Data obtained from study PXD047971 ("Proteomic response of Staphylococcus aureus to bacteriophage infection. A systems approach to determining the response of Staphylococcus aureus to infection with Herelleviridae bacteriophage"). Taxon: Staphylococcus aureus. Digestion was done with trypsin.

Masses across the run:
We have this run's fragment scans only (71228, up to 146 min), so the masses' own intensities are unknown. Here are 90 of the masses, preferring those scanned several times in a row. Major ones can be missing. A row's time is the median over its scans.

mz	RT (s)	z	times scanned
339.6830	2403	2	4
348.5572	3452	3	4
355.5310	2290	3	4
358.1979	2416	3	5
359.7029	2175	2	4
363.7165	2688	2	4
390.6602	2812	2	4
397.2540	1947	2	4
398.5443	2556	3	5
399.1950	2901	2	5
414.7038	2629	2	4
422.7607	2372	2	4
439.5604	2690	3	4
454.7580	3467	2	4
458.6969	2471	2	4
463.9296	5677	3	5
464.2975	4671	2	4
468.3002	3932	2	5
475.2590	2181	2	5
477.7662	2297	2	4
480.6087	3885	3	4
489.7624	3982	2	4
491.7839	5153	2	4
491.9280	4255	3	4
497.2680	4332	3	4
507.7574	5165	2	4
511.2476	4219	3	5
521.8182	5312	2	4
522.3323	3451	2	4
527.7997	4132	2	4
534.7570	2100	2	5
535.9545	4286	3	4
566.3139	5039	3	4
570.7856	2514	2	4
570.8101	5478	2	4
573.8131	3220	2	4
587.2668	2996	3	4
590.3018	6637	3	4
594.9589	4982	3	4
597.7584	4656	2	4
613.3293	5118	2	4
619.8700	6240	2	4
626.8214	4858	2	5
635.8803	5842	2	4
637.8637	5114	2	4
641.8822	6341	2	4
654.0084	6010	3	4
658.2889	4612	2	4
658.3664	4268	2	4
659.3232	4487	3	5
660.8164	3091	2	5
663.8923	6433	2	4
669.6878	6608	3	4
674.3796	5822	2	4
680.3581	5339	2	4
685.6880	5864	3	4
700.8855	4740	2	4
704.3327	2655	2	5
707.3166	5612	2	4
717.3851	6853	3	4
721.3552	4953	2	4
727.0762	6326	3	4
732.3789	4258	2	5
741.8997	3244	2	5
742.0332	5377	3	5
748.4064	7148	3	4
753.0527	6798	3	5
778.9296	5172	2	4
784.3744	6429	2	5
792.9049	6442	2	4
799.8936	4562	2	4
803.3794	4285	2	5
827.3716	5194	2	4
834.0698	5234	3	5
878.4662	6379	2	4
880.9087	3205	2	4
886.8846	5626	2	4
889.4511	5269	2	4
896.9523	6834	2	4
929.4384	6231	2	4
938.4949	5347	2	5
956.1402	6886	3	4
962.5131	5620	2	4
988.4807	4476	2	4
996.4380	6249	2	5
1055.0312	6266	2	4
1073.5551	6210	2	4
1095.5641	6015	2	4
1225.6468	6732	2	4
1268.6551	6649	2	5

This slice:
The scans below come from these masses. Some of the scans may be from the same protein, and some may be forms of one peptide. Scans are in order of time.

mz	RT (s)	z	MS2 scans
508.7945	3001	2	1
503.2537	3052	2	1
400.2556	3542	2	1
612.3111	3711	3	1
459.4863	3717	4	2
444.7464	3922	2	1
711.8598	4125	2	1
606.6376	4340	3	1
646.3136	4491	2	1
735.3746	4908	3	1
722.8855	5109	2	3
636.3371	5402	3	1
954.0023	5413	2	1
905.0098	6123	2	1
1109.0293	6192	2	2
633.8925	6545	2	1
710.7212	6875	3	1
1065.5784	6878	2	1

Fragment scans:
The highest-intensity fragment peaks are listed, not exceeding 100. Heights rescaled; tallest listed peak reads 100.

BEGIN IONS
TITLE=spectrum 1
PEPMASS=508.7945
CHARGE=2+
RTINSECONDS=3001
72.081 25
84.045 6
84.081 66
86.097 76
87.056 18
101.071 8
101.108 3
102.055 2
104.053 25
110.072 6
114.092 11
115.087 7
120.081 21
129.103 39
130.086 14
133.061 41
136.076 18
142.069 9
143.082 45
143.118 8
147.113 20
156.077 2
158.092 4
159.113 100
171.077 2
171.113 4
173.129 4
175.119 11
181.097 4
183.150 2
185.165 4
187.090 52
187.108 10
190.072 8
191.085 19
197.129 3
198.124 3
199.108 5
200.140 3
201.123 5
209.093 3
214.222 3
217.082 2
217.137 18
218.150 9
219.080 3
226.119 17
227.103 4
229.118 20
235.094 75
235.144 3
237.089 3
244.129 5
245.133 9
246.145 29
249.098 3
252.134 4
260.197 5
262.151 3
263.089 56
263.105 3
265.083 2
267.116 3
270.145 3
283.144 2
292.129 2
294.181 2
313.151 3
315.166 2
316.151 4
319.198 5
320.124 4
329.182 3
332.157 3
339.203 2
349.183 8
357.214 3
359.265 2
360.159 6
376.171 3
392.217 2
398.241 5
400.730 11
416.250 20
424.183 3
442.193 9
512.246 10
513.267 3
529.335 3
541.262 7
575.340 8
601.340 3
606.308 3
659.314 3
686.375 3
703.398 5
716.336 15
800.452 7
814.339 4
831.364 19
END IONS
Sequence: KDIMLPTAK (confidence 0.99)
Protein: Chorismate mutase (QU38_08230, A0AA40MI75)
Fragment matches:
m/z 147.11: y1
m/z 218.15: y2
m/z 319.20: y3
m/z 416.25: y4
m/z 529.34: y5
m/z 244.13: b2
m/z 357.21: b3
m/z 601.34: b5
m/z 129.10: y1-H2O
m/z 130.09: y1-NH3
m/z 200.14: y2-H2O
m/z 201.12: y2-NH3
m/z 398.24: y4-H2O
m/z 226.12: b2-H2O
m/z 227.10: b2-NH3
m/z 339.20: b3-H2O
m/z 101.11: a1
m/z 84.08: imm. K-NH3
m/z 86.10: imm. L/I
m/z 104.05: imm. M

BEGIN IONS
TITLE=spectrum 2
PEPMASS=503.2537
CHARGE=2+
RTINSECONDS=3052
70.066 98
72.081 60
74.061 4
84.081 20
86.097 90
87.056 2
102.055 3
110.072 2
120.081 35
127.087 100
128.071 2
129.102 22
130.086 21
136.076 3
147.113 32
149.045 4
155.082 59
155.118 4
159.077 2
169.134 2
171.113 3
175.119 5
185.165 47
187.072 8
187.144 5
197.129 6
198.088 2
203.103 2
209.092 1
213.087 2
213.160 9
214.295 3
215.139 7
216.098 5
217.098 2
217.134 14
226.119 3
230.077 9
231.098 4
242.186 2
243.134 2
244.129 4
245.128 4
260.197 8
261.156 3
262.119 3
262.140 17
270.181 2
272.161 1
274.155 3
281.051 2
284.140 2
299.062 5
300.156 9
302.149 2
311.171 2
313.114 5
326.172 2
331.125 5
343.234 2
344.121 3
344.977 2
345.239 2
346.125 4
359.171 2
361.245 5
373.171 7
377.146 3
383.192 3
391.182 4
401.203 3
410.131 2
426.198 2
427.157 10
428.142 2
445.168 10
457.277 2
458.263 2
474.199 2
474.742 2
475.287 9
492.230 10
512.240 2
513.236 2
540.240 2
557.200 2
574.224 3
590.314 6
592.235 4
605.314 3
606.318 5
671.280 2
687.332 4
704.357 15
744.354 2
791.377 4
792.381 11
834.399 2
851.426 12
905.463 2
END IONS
Sequence: GPFNDNTIK (confidence 0.99)
Protein: Chorismate mutase (QU38_08230, A0AA40MI75)
Fragment matches:
m/z 147.11: y1
m/z 260.20: y2
m/z 361.25: y3
m/z 475.29: y4
m/z 590.31: y5
m/z 704.36: y6
m/z 851.43: y7
m/z 474.74: y8^2+
m/z 155.08: b2
m/z 302.15: b3
m/z 129.10: y1-H2O
m/z 130.09: y1-NH3
m/z 242.19: y2-H2O
m/z 343.23: y3-H2O
m/z 457.28: y4-H2O
m/z 458.26: y4-NH3
m/z 687.33: y6-NH3
m/z 834.40: y7-NH3
m/z 284.14: b3-H2O
m/z 127.09: a2
m/z 274.16: a3
m/z 187.14: internal TI-CO
m/z 197.13: internal TI-H2O
m/z 198.09: internal NT-H2O
m/z 215.14: internal TI
m/z 216.10: internal NT
m/z 217.13: internal PF-CO
m/z 230.08: internal ND
m/z 245.13: internal PF
m/z 262.12: internal FN
m/z 313.11: internal DNT-H2O
m/z 331.13: internal DNT
m/z 344.12: internal NDN
m/z 359.17: internal PFN
m/z 377.15: internal FND
m/z 445.17: internal NDNT
m/z 474.20: internal PFND
m/z 70.07: imm. P
m/z 74.06: imm. T
m/z 84.08: imm. K-NH3
m/z 86.10: imm. L/I
m/z 87.06: imm. N
m/z 120.08: imm. F
Further peaks fit a co-eluting peptide: VLGEITEDK [z=2] - b2 213.16, y2 262.14, b3 270.18, y3 391.18, y4 492.23, y5 605.31, y7 791.38

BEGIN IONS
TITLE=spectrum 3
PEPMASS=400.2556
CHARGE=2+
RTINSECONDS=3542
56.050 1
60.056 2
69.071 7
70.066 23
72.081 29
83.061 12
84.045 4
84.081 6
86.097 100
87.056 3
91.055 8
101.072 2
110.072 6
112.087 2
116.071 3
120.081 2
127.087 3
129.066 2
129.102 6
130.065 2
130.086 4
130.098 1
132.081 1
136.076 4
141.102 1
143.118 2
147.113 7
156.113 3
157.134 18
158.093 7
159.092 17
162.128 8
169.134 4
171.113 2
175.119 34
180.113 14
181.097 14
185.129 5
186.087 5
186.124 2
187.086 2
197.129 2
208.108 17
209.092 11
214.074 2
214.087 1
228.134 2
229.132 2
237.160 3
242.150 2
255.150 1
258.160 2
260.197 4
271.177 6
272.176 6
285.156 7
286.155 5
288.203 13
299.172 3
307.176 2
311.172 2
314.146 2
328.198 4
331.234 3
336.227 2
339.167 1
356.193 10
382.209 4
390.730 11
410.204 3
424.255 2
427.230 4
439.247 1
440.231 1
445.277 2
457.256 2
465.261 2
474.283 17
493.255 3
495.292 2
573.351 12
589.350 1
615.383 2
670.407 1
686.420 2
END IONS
Sequence: IAGLNAIK (confidence 0.99)
Protein: Ribulose-phosphate 3-epimerase (rpe, A0A0U1MIZ1)
Fragment matches:
m/z 147.11: y1
m/z 260.20: y2
m/z 331.23: y3
m/z 445.28: y4
m/z 615.38: y6
m/z 686.42: y7
m/z 185.13: b2
m/z 242.15: b3
m/z 129.10: y1-H2O
m/z 130.09: y1-NH3
m/z 157.13: a2
m/z 285.16: internal GLN
m/z 299.17: internal LNA
m/z 356.19: internal AGLN
m/z 84.08: imm. K-NH3
m/z 86.10: imm. L/I
m/z 87.06: imm. N

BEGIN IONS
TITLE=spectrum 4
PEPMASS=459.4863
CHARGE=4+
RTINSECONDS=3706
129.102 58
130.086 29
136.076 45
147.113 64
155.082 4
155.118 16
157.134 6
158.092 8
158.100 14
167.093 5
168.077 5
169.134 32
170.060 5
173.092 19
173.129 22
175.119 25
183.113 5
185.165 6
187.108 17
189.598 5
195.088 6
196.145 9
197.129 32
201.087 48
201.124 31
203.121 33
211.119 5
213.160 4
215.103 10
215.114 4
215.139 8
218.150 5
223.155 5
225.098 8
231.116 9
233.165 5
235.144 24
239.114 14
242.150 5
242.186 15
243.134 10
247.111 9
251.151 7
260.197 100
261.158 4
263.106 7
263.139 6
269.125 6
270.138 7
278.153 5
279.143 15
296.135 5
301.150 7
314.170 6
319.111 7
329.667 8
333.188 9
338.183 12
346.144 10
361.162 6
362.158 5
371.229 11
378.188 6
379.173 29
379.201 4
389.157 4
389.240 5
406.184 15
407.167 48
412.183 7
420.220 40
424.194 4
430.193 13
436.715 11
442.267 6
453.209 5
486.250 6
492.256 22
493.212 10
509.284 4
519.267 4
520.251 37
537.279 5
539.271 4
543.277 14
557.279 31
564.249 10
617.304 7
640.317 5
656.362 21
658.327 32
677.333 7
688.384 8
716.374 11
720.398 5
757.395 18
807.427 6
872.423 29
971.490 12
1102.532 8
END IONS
Sequence: QGTHLPVMVDVTHSTGR (confidence 0.99)
Protein: Chorismate mutase (QU38_08230, A0AA40MI75)
Fragment matches:
m/z 175.12: y1
m/z 333.19: y3
m/z 420.22: y4
m/z 557.28: y5
m/z 279.14: y5^2+
m/z 658.33: y6
m/z 329.67: y6^2+
m/z 757.40: y7
m/z 379.20: y7^2+
m/z 872.42: y8
m/z 436.72: y8^2+
m/z 971.49: y9
m/z 486.25: y9^2+
m/z 1102.53: y10
m/z 424.19: b4
m/z 537.28: b5
m/z 215.11: y2-NH3
m/z 539.27: y5-H2O
m/z 270.14: y5-H2O^2+
m/z 640.32: y6-H2O
m/z 168.08: b2-H2O
m/z 269.13: b3-H2O
m/z 406.18: b4-H2O
m/z 407.17: b4-NH3
m/z 519.27: b5-H2O
m/z 520.25: b5-NH3
m/z 617.30: b6-NH3
m/z 716.37: b7-NH3
m/z 158.09: a2
m/z 509.28: a5
m/z 296.14: internal GTH
m/z 314.17: internal VDV
m/z 338.18: internal VTH
m/z 346.14: internal MVD
m/z 453.21: internal DVTH

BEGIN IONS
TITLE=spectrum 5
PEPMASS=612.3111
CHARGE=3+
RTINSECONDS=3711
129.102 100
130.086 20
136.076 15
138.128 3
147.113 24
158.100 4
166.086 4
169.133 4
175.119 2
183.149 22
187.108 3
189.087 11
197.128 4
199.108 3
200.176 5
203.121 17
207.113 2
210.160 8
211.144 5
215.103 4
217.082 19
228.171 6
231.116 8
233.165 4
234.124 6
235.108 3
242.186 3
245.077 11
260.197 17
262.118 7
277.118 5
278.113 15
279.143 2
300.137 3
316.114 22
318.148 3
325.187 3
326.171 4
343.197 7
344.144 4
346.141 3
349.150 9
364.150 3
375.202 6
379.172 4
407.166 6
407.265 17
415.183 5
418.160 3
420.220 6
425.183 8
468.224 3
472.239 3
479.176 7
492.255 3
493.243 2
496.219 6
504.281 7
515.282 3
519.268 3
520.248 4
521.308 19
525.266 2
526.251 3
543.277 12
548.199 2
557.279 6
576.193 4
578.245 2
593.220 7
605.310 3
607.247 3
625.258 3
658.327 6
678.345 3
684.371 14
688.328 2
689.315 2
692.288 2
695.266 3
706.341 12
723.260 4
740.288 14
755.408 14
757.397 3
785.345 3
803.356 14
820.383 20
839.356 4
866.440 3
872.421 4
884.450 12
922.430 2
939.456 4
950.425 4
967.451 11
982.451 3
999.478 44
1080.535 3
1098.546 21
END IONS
Same neutral mass as scan 4, in a different charge state and at about the same time. Shared peaks include that scan's y1, y4, y5, y5^2+, y6, y7 and y8.
Sequence: QGTHLPVMVDVTHSTGR (confidence 0.90)
Protein: Chorismate mutase (QU38_08230, A0AA40MI75)
Fragment matches:
m/z 175.12: y1
m/z 420.22: y4
m/z 557.28: y5
m/z 279.14: y5^2+
m/z 658.33: y6
m/z 757.40: y7
m/z 872.42: y8
m/z 407.17: b4-NH3
m/z 519.27: b5-H2O
m/z 520.25: b5-NH3

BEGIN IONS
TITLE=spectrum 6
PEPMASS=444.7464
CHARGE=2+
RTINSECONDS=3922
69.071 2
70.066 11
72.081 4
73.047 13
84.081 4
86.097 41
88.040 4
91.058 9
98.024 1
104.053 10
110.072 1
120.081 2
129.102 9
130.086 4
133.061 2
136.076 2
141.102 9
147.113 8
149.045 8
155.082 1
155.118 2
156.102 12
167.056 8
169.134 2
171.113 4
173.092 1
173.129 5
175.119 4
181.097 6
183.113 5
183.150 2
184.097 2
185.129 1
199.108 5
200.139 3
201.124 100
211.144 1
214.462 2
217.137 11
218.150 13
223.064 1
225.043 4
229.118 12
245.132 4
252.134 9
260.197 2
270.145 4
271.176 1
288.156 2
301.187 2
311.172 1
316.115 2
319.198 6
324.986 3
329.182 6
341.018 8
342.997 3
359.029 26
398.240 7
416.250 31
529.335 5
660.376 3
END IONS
Compared with scan 1, the neutral mass is about 128.10 Da lighter. Recurring here: scan 1's y1, y2, y3, y4 and y5. Moved by the same mass: scan 1's b3 to 229.12 (b2 here).
Sequence: DIMLPTAK (confidence 0.99)
Protein: Chorismate mutase (QU38_08230, A0AA40MI75)
Fragment matches:
m/z 147.11: y1
m/z 218.15: y2
m/z 319.20: y3
m/z 416.25: y4
m/z 529.34: y5
m/z 660.38: y6
m/z 229.12: b2
m/z 129.10: y1-H2O
m/z 130.09: y1-NH3
m/z 200.14: y2-H2O
m/z 301.19: y3-H2O
m/z 398.24: y4-H2O
m/z 88.04: a1
m/z 201.12: a2
m/z 155.08: internal TA-H2O
m/z 171.11: internal PT-CO
m/z 173.09: internal TA
m/z 181.10: internal PT-H2O
m/z 183.15: internal LP-CO
m/z 199.11: internal PT
m/z 211.14: internal LP
m/z 217.14: internal IM-CO
m/z 245.13: internal IM
m/z 252.13: internal PTA-H2O
m/z 270.15: internal PTA
m/z 70.07: imm. P
m/z 84.08: imm. K-NH3
m/z 86.10: imm. L/I
m/z 104.05: imm. M

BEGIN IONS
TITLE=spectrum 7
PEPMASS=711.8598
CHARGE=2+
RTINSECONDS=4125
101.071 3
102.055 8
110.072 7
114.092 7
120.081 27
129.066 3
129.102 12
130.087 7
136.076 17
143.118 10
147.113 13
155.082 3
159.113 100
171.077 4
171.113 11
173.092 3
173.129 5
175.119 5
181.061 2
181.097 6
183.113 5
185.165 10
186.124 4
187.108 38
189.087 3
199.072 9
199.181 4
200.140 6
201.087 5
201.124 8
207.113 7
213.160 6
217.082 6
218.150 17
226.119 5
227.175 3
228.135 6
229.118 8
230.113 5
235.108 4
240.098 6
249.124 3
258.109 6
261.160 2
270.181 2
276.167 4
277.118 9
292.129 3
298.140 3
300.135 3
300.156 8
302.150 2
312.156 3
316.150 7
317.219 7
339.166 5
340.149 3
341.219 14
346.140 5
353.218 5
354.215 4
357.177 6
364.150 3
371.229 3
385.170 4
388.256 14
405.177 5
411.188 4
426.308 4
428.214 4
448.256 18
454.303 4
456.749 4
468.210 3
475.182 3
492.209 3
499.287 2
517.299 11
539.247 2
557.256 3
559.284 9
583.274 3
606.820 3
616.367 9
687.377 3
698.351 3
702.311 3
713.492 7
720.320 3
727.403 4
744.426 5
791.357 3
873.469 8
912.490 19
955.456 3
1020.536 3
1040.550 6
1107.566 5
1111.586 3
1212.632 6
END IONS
Sequence: SVESFEQVEAVAK (confidence 0.99)
Protein: Chorismate mutase (QU38_08230, A0AA40MI75)
Fragment matches:
m/z 147.11: y1
m/z 218.15: y2
m/z 317.22: y3
m/z 388.26: y4
m/z 517.30: y5
m/z 616.37: y6
m/z 744.43: y7
m/z 873.47: y8
m/z 1020.54: y9
m/z 1107.57: y10
m/z 187.11: b2
m/z 316.15: b3
m/z 129.10: y1-H2O
m/z 130.09: y1-NH3
m/z 200.14: y2-H2O
m/z 201.12: y2-NH3
m/z 371.23: y4-NH3
m/z 499.29: y5-H2O
m/z 727.40: y7-NH3
m/z 298.14: b3-H2O
m/z 385.17: b4-H2O
m/z 159.11: a2
m/z 143.12: internal AV-CO
m/z 171.11: internal AV
m/z 173.09: internal EA-CO
m/z 189.09: internal ES-CO
m/z 199.07: internal ES-H2O
m/z 201.09: internal EA
m/z 207.11: internal SF-CO
m/z 217.08: internal ES
m/z 228.14: internal QV
m/z 229.12: internal VE
m/z 230.11: internal EQ-CO
m/z 235.11: internal SF
m/z 240.10: internal EQ-H2O
m/z 249.12: internal FE-CO
m/z 258.11: internal EQ
m/z 277.12: internal FE
m/z 300.16: internal VEA
m/z 339.17: internal EQV-H2O
m/z 346.14: internal ESF-H2O
m/z 357.18: internal EQV
m/z 364.15: internal ESF
m/z 405.18: internal FEQ
m/z 428.21: internal QVEA
m/z 492.21: internal SFEQ
m/z 101.07: imm. Q
m/z 102.06: imm. E
m/z 120.08: imm. F

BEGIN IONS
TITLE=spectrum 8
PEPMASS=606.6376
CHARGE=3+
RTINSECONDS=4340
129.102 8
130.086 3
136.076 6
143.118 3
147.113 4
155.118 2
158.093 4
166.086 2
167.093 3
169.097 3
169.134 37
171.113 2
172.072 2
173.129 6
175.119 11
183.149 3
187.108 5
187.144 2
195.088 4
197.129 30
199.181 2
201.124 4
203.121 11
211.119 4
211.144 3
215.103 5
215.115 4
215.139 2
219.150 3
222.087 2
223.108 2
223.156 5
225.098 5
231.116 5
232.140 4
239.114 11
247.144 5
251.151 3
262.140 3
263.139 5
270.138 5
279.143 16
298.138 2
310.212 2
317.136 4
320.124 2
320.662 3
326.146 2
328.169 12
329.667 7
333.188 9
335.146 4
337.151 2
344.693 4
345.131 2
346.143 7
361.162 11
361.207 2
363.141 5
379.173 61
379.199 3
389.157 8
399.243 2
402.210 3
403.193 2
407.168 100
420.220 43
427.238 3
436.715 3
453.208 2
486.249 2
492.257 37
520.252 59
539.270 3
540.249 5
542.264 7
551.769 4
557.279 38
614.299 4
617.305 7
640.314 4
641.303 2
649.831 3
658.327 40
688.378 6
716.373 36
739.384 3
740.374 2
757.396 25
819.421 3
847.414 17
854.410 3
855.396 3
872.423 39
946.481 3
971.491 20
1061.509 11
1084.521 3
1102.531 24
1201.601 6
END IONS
Against scan 5, this peptide measures about 17.02 Da lighter. Recurring here: that scan's y1, y4, y5, y5^2+, y6, y7 and y8.
Sequence: (-17.03)-QGTHLPVMVDVTHSTGR (confidence 0.99)
Protein: Chorismate mutase (QU38_08230, A0AA40MI75)
Fragment matches:
m/z 175.12: y1
m/z 232.14: y2
m/z 333.19: y3
m/z 420.22: y4
m/z 557.28: y5
m/z 279.14: y5^2+
m/z 658.33: y6
m/z 329.67: y6^2+
m/z 757.40: y7
m/z 379.20: y7^2+
m/z 872.42: y8
m/z 436.72: y8^2+
m/z 971.49: y9
m/z 486.25: y9^2+
m/z 1102.53: y10
m/z 551.77: y10^2+
m/z 1201.60: y11
m/z 649.83: y12^2+
m/z 407.17: b4
m/z 520.25: b5
m/z 617.31: b6
m/z 716.37: b7
m/z 847.41: b8
m/z 946.48: b9
m/z 1061.51: b10
m/z 158.09: y1-NH3
m/z 215.12: y2-NH3
m/z 402.21: y4-H2O
m/z 403.19: y4-NH3
m/z 539.27: y5-H2O
m/z 540.25: y5-NH3
m/z 270.14: y5-H2O^2+
m/z 640.31: y6-H2O
m/z 641.30: y6-NH3
m/z 320.66: y6-H2O^2+
m/z 739.38: y7-H2O
m/z 740.37: y7-NH3
m/z 854.41: y8-H2O
m/z 855.40: y8-NH3
m/z 1084.52: y10-H2O
m/z 389.16: b4-H2O
m/z 379.17: a4
m/z 492.26: a5
m/z 688.38: a7
m/z 819.42: a8
m/z 169.13: internal PV-CO
m/z 173.13: internal VT-CO
m/z 183.15: internal LP-CO
m/z 187.11: internal VD-CO
m/z 197.13: internal PV
m/z 201.12: internal VT
m/z 203.12: internal VM-CO
m/z 211.12: internal TH-CO
m/z 211.14: internal LP
m/z 215.10: internal VD
m/z 223.16: internal HL-CO
m/z 225.10: internal HS
m/z 231.12: internal VM
m/z 239.11: internal TH
m/z 251.15: internal HL
m/z 310.21: internal LPV
m/z 326.15: internal THS
m/z 328.17: internal PVM
m/z 346.14: internal MVD
m/z 427.24: internal PVMV
m/z 453.21: internal DVTH
m/z 542.26: internal PVMVD

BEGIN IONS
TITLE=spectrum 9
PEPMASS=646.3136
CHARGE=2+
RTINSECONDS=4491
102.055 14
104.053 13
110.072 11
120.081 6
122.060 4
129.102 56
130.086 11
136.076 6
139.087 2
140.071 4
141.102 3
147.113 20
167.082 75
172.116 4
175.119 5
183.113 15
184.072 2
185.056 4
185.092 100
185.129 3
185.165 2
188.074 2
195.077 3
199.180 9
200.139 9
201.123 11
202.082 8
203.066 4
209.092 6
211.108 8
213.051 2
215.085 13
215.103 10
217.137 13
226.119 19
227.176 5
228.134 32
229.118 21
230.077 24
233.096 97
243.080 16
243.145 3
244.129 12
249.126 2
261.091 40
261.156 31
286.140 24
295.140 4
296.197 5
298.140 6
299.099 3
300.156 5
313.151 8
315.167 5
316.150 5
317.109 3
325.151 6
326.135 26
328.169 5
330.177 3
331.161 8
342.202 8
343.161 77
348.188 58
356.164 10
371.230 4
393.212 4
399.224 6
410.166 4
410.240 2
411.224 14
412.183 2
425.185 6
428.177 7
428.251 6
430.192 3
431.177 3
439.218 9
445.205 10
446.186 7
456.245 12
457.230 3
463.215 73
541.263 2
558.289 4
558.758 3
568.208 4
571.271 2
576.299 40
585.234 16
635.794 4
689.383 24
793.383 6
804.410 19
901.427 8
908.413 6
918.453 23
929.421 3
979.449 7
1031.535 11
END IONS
Sequence: EMLNDLIDSNK (confidence 0.99)
Protein: Chorismate mutase (QU38_08230, A0AA40MI75)
Fragment matches:
m/z 147.11: y1
m/z 261.16: y2
m/z 348.19: y3
m/z 463.22: y4
m/z 576.30: y5
m/z 689.38: y6
m/z 804.41: y7
m/z 918.45: y8
m/z 1031.54: y9
m/z 261.09: b2
m/z 129.10: y1-H2O
m/z 130.09: y1-NH3
m/z 243.15: y2-H2O
m/z 244.13: y2-NH3
m/z 330.18: y3-H2O
m/z 331.16: y3-NH3
m/z 445.21: y4-H2O
m/z 446.19: y4-NH3
m/z 558.29: y5-H2O
m/z 901.43: y8-NH3
m/z 243.08: b2-H2O
m/z 356.16: b3-H2O
m/z 585.23: b5-H2O
m/z 102.06: a1
m/z 233.10: a2
m/z 184.07: internal SN-H2O
m/z 185.06: internal DS-H2O
m/z 199.18: internal LI-CO
m/z 200.14: internal LN-CO
m/z 201.12: internal DL-CO
m/z 202.08: internal SN
m/z 203.07: internal DS
m/z 227.18: internal LI
m/z 228.13: internal LN
m/z 229.12: internal DL
m/z 230.08: internal ND
m/z 298.14: internal IDS-H2O
m/z 299.10: internal DSN-H2O
m/z 316.15: internal IDS
m/z 317.11: internal DSN
m/z 342.20: internal DLI
m/z 343.16: internal LND
m/z 430.19: internal IDSN
m/z 456.25: internal LNDL
m/z 457.23: internal DLID
m/z 104.05: imm. M

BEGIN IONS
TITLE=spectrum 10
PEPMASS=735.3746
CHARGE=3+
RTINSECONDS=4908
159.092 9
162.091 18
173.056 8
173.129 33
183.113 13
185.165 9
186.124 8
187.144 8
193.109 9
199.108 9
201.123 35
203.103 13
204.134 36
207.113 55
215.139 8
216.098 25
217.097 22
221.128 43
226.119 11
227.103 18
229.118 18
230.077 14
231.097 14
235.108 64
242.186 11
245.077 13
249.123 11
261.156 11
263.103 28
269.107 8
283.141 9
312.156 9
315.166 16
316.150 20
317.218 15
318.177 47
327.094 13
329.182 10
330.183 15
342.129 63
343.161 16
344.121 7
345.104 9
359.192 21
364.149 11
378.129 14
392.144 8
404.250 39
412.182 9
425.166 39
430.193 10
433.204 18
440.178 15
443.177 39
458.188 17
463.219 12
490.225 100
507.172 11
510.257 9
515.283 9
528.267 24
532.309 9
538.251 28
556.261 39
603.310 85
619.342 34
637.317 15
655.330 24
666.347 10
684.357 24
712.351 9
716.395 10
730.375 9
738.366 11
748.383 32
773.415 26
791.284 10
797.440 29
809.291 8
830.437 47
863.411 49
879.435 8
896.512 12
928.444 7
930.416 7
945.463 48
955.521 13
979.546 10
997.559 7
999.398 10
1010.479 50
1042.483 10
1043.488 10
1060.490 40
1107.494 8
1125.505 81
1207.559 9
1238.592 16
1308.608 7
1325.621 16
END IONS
Sequence: LKPEDTIVTFDN(+0.98)GGIIGDGNK (confidence 0.99)
Protein: Chorismate mutase (QU38_08230, A0AA40MI75)
Fragment matches:
m/z 261.16: y2
m/z 318.18: y3
m/z 433.20: y4
m/z 490.23: y5
m/z 603.31: y6
m/z 716.40: y7
m/z 773.42: y8
m/z 830.44: y9
m/z 945.46: y10
m/z 1060.49: y11
m/z 1207.56: y12
m/z 1308.61: y13
m/z 242.19: b2
m/z 684.36: b6
m/z 797.44: b7
m/z 896.51: b8
m/z 997.56: b9
m/z 928.44: y10-NH3
m/z 1042.48: y11-H2O
m/z 666.35: b6-H2O
m/z 979.55: b9-H2O
m/z 230.08: internal N(+0.98)GG
m/z 342.13: internal PED
m/z 343.16: internal N(+0.98)GGI
m/z 344.12: internal GDGN
m/z 345.10: internal DN(+0.98)GG
m/z 364.15: internal TFD
m/z 378.13: internal FDN(+0.98)
m/z 443.18: internal PEDT
m/z 463.22: internal VTFD
m/z 556.26: internal PEDTI
m/z 655.33: internal PEDTIV
m/z 1043.49: y11-H2O 13C

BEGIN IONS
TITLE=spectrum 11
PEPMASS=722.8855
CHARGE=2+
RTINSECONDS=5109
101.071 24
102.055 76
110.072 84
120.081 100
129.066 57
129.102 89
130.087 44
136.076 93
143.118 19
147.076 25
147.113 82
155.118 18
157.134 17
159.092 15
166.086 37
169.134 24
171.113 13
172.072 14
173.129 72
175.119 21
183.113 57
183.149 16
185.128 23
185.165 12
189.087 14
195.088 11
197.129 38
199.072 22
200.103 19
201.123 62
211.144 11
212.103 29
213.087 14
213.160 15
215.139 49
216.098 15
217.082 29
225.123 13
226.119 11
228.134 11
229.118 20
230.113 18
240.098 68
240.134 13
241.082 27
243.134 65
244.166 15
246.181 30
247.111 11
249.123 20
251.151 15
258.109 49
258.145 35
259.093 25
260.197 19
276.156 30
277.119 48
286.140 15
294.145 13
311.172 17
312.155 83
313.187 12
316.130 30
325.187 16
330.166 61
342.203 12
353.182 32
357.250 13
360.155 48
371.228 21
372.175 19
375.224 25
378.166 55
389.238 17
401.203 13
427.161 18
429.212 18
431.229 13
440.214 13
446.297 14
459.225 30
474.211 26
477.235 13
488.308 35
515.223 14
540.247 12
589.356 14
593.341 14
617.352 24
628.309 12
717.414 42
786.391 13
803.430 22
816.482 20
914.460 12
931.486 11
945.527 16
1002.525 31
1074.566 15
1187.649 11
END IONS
Sequence: no peptide assigned
Seems to contain ions of: LSELAQWELVEK [z=2] - y1 147.11, b2 201.12, y2 276.16, b3 330.17, y3 375.22, y4 488.31, y5 617.35, y6 803.43, y7 931.49, y8 1002.53

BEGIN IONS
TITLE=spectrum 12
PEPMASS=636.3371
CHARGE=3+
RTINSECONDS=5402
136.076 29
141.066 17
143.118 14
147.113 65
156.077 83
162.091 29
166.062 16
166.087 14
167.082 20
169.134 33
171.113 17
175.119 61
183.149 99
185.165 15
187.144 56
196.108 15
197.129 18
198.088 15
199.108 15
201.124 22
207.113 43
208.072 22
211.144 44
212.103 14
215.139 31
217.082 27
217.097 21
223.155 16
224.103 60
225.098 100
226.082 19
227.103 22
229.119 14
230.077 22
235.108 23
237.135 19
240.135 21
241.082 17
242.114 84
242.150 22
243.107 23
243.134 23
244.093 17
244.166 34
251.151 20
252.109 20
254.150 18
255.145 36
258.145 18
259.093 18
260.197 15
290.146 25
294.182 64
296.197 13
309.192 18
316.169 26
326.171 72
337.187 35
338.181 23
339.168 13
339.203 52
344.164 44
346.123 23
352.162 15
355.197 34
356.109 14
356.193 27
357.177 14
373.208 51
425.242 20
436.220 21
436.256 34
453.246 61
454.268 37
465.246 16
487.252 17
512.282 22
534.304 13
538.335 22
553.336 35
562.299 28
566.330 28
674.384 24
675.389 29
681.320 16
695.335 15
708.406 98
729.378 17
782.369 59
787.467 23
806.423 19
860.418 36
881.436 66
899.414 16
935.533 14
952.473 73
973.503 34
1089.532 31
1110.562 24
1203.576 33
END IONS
Sequence: GTTLPIDVHLMIENPEK (confidence 0.90)
Protein: Ribulose-phosphate 3-epimerase (rpe, A0A0U1MIZ1)
Fragment matches:
m/z 147.11: y1
m/z 487.25: y4
m/z 729.38: y6
m/z 860.42: y7
m/z 973.50: y8
m/z 1110.56: y9
m/z 373.21: b4
m/z 258.15: y2-H2O
m/z 141.07: b2-H2O
m/z 242.11: b3-H2O
m/z 355.20: b4-H2O

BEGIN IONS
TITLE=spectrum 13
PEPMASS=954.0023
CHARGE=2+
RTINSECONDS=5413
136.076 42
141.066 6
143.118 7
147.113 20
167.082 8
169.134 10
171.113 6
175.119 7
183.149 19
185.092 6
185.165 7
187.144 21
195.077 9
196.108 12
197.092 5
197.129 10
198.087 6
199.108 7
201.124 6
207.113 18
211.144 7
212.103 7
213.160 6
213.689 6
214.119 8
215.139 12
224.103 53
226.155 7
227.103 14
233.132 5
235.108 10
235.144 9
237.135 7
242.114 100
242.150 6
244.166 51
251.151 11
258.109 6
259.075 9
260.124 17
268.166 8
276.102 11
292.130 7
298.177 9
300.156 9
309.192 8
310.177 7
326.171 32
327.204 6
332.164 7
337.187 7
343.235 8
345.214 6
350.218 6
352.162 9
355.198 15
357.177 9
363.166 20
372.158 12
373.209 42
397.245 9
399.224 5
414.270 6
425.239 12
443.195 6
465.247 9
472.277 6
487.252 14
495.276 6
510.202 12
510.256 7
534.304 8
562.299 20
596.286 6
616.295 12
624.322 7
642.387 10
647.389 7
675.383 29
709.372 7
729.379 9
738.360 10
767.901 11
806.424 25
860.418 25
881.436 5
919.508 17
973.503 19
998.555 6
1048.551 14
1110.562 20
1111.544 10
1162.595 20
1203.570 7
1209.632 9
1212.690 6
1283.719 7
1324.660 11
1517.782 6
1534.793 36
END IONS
Same neutral mass as scan 12, in a different charge state and at about the same time. Shared peaks include scan 12's b4, y1, y4, y6, y7, y8 and y9.
Sequence: GTTLPIDVHLMIENPEK (confidence 0.98)
Protein: Ribulose-phosphate 3-epimerase (rpe, A0A0U1MIZ1)
Fragment matches:
m/z 147.11: y1
m/z 487.25: y4
m/z 616.30: y5
m/z 729.38: y6
m/z 860.42: y7
m/z 973.50: y8
m/z 1110.56: y9
m/z 1209.63: y10
m/z 1324.66: y11
m/z 260.12: b3
m/z 373.21: b4
m/z 1534.79: b14
m/z 767.90: b14^2+
m/z 141.07: b2-H2O
m/z 242.11: b3-H2O
m/z 355.20: b4-H2O
m/z 1517.78: b14-NH3
m/z 345.21: a4
m/z 326.17: internal PID
m/z 350.22: internal VHL
m/z 352.16: internal DVH
m/z 357.18: internal IEN
m/z 425.24: internal PIDV
m/z 465.25: internal IDVH
m/z 495.28: internal HLMI
m/z 562.30: internal PIDVH
m/z 675.38: internal PIDVHL

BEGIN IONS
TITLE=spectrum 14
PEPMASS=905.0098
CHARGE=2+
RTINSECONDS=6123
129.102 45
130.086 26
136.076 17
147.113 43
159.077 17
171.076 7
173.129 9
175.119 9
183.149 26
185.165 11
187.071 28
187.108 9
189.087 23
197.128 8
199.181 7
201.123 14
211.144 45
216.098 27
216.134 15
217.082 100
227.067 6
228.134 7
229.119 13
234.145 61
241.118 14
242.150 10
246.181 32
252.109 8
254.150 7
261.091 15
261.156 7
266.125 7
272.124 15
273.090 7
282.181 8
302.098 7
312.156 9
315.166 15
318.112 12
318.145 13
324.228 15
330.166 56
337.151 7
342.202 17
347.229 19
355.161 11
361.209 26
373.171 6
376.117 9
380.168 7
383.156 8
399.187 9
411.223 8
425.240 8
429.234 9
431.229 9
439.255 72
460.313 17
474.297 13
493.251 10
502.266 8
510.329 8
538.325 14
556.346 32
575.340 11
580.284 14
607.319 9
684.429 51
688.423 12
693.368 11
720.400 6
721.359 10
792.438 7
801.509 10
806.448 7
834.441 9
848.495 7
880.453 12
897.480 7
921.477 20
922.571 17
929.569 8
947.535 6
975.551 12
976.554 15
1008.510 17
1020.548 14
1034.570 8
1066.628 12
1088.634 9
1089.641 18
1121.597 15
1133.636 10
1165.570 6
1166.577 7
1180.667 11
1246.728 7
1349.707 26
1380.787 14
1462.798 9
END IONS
Sequence: SEIVSLNHQILDLLSK (confidence 0.99)
Protein: Chorismate mutase (QU38_08230, A0AA40MI75)
Fragment matches:
m/z 147.11: y1
m/z 234.15: y2
m/z 347.23: y3
m/z 460.31: y4
m/z 575.34: y5
m/z 688.42: y6
m/z 801.51: y7
m/z 929.57: y8
m/z 1066.63: y9
m/z 1180.67: y10
m/z 1380.79: y12
m/z 217.08: b2
m/z 330.17: b3
m/z 429.23: b4
m/z 880.45: b8
m/z 1008.51: b9
m/z 1121.60: b10
m/z 1349.71: b12
m/z 1462.80: b13
m/z 129.10: y1-H2O
m/z 130.09: y1-NH3
m/z 216.13: y2-H2O
m/z 312.16: b3-H2O
m/z 411.22: b4-H2O
m/z 189.09: a2
m/z 315.17: internal SLN
m/z 342.20: internal EIV
m/z 380.17: internal NHQ
m/z 493.25: internal LNHQ

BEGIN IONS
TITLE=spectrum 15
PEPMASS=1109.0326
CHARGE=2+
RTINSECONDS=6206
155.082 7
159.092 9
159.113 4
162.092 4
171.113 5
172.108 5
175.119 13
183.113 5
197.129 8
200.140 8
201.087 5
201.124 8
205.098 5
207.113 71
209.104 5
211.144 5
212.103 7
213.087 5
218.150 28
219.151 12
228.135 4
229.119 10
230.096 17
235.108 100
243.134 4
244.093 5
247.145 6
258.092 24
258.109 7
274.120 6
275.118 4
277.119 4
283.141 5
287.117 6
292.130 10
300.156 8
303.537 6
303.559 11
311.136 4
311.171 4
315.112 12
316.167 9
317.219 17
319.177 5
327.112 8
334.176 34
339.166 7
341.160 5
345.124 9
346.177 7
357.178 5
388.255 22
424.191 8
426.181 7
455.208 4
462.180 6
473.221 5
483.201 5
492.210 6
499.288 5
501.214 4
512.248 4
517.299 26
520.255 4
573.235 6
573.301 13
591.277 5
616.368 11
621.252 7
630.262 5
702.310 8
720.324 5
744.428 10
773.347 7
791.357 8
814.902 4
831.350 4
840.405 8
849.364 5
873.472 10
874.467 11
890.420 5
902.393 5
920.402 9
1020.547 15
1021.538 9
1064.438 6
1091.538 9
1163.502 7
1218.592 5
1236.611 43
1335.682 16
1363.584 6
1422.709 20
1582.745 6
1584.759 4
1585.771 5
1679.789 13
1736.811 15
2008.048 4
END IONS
Relative to scan 7, the neutral mass is about 794.35 Da heavier. The peaks in common include scan 7's y2, y3, y4, y5, y6, y7, y8 and y9.
Sequence: SFVFGPC(+57.02)SVESFEQVEAVAK (confidence 0.99)
Protein: Chorismate mutase (QU38_08230, A0AA40MI75)
Fragment matches:
m/z 218.15: y2
m/z 317.22: y3
m/z 388.26: y4
m/z 517.30: y5
m/z 616.37: y6
m/z 744.43: y7
m/z 873.47: y8
m/z 1020.55: y9
m/z 1236.61: y11
m/z 1335.68: y12
m/z 1422.71: y13
m/z 1582.75: y14
m/z 1679.79: y15
m/z 840.41: y15^2+
m/z 1736.81: y16
m/z 235.11: b2
m/z 334.18: b3
m/z 200.14: y2-H2O
m/z 201.12: y2-NH3
m/z 499.29: y5-H2O
m/z 1218.59: y11-H2O
m/z 316.17: b3-H2O
m/z 520.26: b5-H2O
m/z 207.11: a2
m/z 155.08: internal GP
m/z 171.11: internal AV
m/z 201.09: internal EA
m/z 205.10: internal FG
m/z 219.15: internal FV-CO
m/z 228.14: internal QV
m/z 229.12: internal VE
m/z 230.10: internal PC(+57.02)-CO
m/z 247.15: internal FV
m/z 258.09: internal PC(+57.02)
m/z 258.11: internal EQ
m/z 277.12: internal FE
m/z 300.16: internal VEA
m/z 315.11: internal GPC(+57.02)
m/z 327.11: internal PC(+57.02)S-H2O
m/z 339.17: internal EQV-H2O
m/z 345.12: internal PC(+57.02)S
m/z 357.18: internal EQV
m/z 462.18: internal FGPC(+57.02)
m/z 492.21: internal SFEQ
m/z 573.24: internal PC(+57.02)SVE

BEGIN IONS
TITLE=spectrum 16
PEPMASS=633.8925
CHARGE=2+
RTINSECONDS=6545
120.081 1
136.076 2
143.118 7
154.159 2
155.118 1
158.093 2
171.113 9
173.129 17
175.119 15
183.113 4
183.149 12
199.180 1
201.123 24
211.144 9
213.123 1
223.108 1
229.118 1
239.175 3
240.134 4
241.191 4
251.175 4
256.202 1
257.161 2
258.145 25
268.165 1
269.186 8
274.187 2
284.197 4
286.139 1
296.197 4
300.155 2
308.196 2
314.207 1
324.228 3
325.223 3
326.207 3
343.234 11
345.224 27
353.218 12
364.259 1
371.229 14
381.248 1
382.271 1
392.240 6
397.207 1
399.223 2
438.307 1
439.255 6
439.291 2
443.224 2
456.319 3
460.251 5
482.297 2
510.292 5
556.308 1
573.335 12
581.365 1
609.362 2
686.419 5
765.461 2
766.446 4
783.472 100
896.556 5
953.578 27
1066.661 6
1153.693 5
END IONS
Sequence: ISIGLPILDAVR (confidence 0.99)
Protein: Ribulose-phosphate 3-epimerase (rpe, A0A0U1MIZ1)
Fragment matches:
m/z 175.12: y1
m/z 274.19: y2
m/z 345.22: y3
m/z 460.25: y4
m/z 573.34: y5
m/z 686.42: y6
m/z 783.47: y7
m/z 392.24: y7^2+
m/z 896.56: y8
m/z 953.58: y9
m/z 1066.66: y10
m/z 1153.69: y11
m/z 201.12: b2
m/z 314.21: b3
m/z 371.23: b4
m/z 581.37: b6
m/z 158.09: y1-NH3
m/z 257.16: y2-NH3
m/z 443.22: y4-NH3
m/z 556.31: y5-NH3
m/z 765.46: y7-H2O
m/z 766.45: y7-NH3
m/z 183.11: b2-H2O
m/z 296.20: b3-H2O
m/z 353.22: b4-H2O
m/z 173.13: a2
m/z 343.23: a4
m/z 143.12: internal IG-CO
m/z 171.11: internal IG
m/z 183.15: internal LP-CO
m/z 211.14: internal LP
m/z 229.12: internal LD
m/z 240.13: internal SIG-H2O
m/z 258.15: internal SIG
m/z 268.17: internal GLP
m/z 284.20: internal IGL
m/z 286.14: internal DAV
m/z 300.16: internal LDA
m/z 324.23: internal LPI
m/z 381.25: internal IGLP
m/z 399.22: internal LDAV
m/z 439.26: internal PILD
m/z 510.29: internal PILDA
m/z 609.36: internal PILDAV

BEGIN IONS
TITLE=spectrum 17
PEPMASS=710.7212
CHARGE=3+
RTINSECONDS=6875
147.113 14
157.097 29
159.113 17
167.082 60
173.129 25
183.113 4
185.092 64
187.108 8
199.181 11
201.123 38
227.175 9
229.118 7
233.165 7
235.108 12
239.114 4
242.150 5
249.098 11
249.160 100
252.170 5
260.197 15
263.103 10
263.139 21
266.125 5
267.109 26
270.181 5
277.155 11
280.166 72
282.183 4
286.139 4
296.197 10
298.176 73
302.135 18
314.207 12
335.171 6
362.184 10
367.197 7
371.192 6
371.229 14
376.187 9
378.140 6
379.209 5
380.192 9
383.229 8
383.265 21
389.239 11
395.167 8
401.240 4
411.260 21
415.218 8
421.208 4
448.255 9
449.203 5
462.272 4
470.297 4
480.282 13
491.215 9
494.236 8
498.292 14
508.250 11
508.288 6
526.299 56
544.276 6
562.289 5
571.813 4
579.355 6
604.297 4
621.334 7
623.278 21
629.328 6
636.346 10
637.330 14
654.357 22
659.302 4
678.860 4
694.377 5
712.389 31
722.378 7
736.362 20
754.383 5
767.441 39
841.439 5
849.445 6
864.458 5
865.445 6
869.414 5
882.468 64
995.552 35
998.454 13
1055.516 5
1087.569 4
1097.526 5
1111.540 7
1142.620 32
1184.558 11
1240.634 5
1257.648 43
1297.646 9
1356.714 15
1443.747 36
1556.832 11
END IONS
Sequence: LYPSLLSVDFLDLQHELK (confidence 0.99)
Protein: Ribulose-phosphate 3-epimerase (rpe, A0A0U1MIZ1)
Fragment matches:
m/z 147.11: y1
m/z 260.20: y2
m/z 389.24: y3
m/z 526.30: y4
m/z 654.36: y5
m/z 767.44: y6
m/z 882.47: y7
m/z 995.55: y8
m/z 1142.62: y9
m/z 571.81: y9^2+
m/z 1257.65: y10
m/z 629.33: y10^2+
m/z 1356.71: y11
m/z 678.86: y11^2+
m/z 1443.75: y12
m/z 722.38: y12^2+
m/z 1556.83: y13
m/z 277.16: b2
m/z 371.23: y3-H2O
m/z 508.29: y4-H2O
m/z 636.35: y5-H2O
m/z 637.33: y5-NH3
m/z 864.46: y7-H2O
m/z 865.45: y7-NH3
m/z 249.16: a2
m/z 280.17: internal PSL-H2O
m/z 296.20: internal SLL-H2O
m/z 298.18: internal PSL
m/z 302.14: internal SVD
m/z 314.21: internal SLL
m/z 362.18: internal HEL-H2O
m/z 376.19: internal DFL
m/z 379.21: internal LQH
m/z 380.19: internal HEL
m/z 395.17: internal QHE
m/z 401.24: internal SLLS
m/z 411.26: internal PSLL
m/z 415.22: internal LSVD
m/z 449.20: internal SVDF
m/z 491.22: internal DFLD
m/z 494.24: internal DLQH
m/z 498.29: internal PSLLS
m/z 508.25: internal LQHE

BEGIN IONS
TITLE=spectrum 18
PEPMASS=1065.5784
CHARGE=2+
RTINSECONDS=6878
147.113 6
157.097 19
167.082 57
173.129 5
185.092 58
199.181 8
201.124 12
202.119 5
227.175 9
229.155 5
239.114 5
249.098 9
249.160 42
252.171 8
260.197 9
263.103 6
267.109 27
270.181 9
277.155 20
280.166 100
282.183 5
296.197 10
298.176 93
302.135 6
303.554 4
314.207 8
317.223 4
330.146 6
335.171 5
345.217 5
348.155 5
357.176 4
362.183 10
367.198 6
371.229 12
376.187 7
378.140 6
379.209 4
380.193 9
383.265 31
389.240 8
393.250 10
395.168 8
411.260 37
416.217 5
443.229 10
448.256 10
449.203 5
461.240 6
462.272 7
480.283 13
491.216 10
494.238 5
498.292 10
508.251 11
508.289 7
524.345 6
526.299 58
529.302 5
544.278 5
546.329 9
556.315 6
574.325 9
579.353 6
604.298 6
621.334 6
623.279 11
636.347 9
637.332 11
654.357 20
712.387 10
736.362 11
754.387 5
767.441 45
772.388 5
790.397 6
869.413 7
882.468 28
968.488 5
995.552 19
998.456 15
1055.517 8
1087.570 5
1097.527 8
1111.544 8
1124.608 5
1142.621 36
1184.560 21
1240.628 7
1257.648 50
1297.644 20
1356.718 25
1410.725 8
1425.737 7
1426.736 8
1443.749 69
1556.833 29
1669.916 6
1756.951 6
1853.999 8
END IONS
Same neutral mass as scan 17, at another charge and at about the same time. The peaks in common include scan 17's y6, y7, y8, y9, y10, y11, y12 and y13.
Sequence: LYPSLLSVDFLDLQHELK (confidence 0.99)
Protein: Ribulose-phosphate 3-epimerase (rpe, A0A0U1MIZ1)
Fragment matches:
m/z 147.11: y1
m/z 260.20: y2
m/z 389.24: y3
m/z 526.30: y4
m/z 654.36: y5
m/z 767.44: y6
m/z 882.47: y7
m/z 995.55: y8
m/z 1142.62: y9
m/z 1257.65: y10
m/z 1356.72: y11
m/z 1443.75: y12
m/z 1556.83: y13
m/z 1669.92: y14
m/z 1756.95: y15
m/z 1854.00: y16
m/z 277.16: b2
m/z 461.24: b4
m/z 574.33: b5
m/z 371.23: y3-H2O
m/z 508.29: y4-H2O
m/z 636.35: y5-H2O
m/z 637.33: y5-NH3
m/z 1124.61: y9-H2O
m/z 1240.63: y10-NH3
m/z 1425.74: y12-H2O
m/z 443.23: b4-H2O
m/z 556.32: b5-H2O
m/z 249.16: a2
m/z 546.33: a5
m/z 280.17: internal PSL-H2O
m/z 296.20: internal SLL-H2O
m/z 298.18: internal PSL
m/z 302.14: internal SVD
m/z 314.21: internal SLL
m/z 330.15: internal YPS-H2O
m/z 348.16: internal YPS
m/z 357.18: internal DLQ
m/z 362.18: internal HEL-H2O
m/z 376.19: internal DFL
m/z 379.21: internal LQH
m/z 380.19: internal HEL
m/z 395.17: internal QHE
m/z 411.26: internal PSLL
m/z 449.20: internal SVDF
m/z 491.22: internal DFLD
m/z 494.24: internal DLQH
m/z 498.29: internal PSLLS
m/z 508.25: internal LQHE
m/z 1426.74: y12-H2O 13C

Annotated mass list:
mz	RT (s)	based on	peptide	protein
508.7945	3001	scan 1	KDIMLPTAK	Chorismate mutase (A0AA40MI75)
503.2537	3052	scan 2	GPFNDNTIK	Chorismate mutase (A0AA40MI75)
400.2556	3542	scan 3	IAGLNAIK	rpe
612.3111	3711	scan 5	QGTHLPVMVDVTHSTGR	Chorismate mutase (A0AA40MI75)
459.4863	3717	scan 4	QGTHLPVMVDVTHSTGR	Chorismate mutase (A0AA40MI75)
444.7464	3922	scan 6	DIMLPTAK	Chorismate mutase (A0AA40MI75)
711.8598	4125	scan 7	SVESFEQVEAVAK	Chorismate mutase (A0AA40MI75)
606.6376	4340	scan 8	(-17.03)-QGTHLPVMVDVTHSTGR	Chorismate mutase (A0AA40MI75)
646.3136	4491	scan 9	EMLNDLIDSNK	Chorismate mutase (A0AA40MI75)
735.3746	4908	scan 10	LKPEDTIVTFDN(+0.98)GGIIGDGNK	Chorismate mutase (A0AA40MI75)
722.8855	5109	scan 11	unknown	-
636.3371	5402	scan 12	GTTLPIDVHLMIENPEK	rpe
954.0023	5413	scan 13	GTTLPIDVHLMIENPEK	rpe
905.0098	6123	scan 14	SEIVSLNHQILDLLSK	Chorismate mutase (A0AA40MI75)
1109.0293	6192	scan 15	SFVFGPC(+57.02)SVESFEQVEAVAK	Chorismate mutase (A0AA40MI75)
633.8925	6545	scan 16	ISIGLPILDAVR	rpe
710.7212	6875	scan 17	LYPSLLSVDFLDLQHELK	rpe
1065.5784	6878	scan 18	LYPSLLSVDFLDLQHELK	rpe

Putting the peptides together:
- Scans 1, 2, 4, 5, 6, 7, 8, 9, 10, 14 and 15: 9 peptides of Chorismate mutase (QU38_08230, A0AA40MI75). These scans cover residues 10-25, 52-71, 99-139 and 284-309 of its 363 residues.
- Scans 3, 12, 13, 16, 17 and 18: 4 peptides of Ribulose-phosphate 3-epimerase (rpe, A0A0U1MIZ1). These scans cover residues 4-21, 44-55, 57-73 and 155-162 of its 214 residues.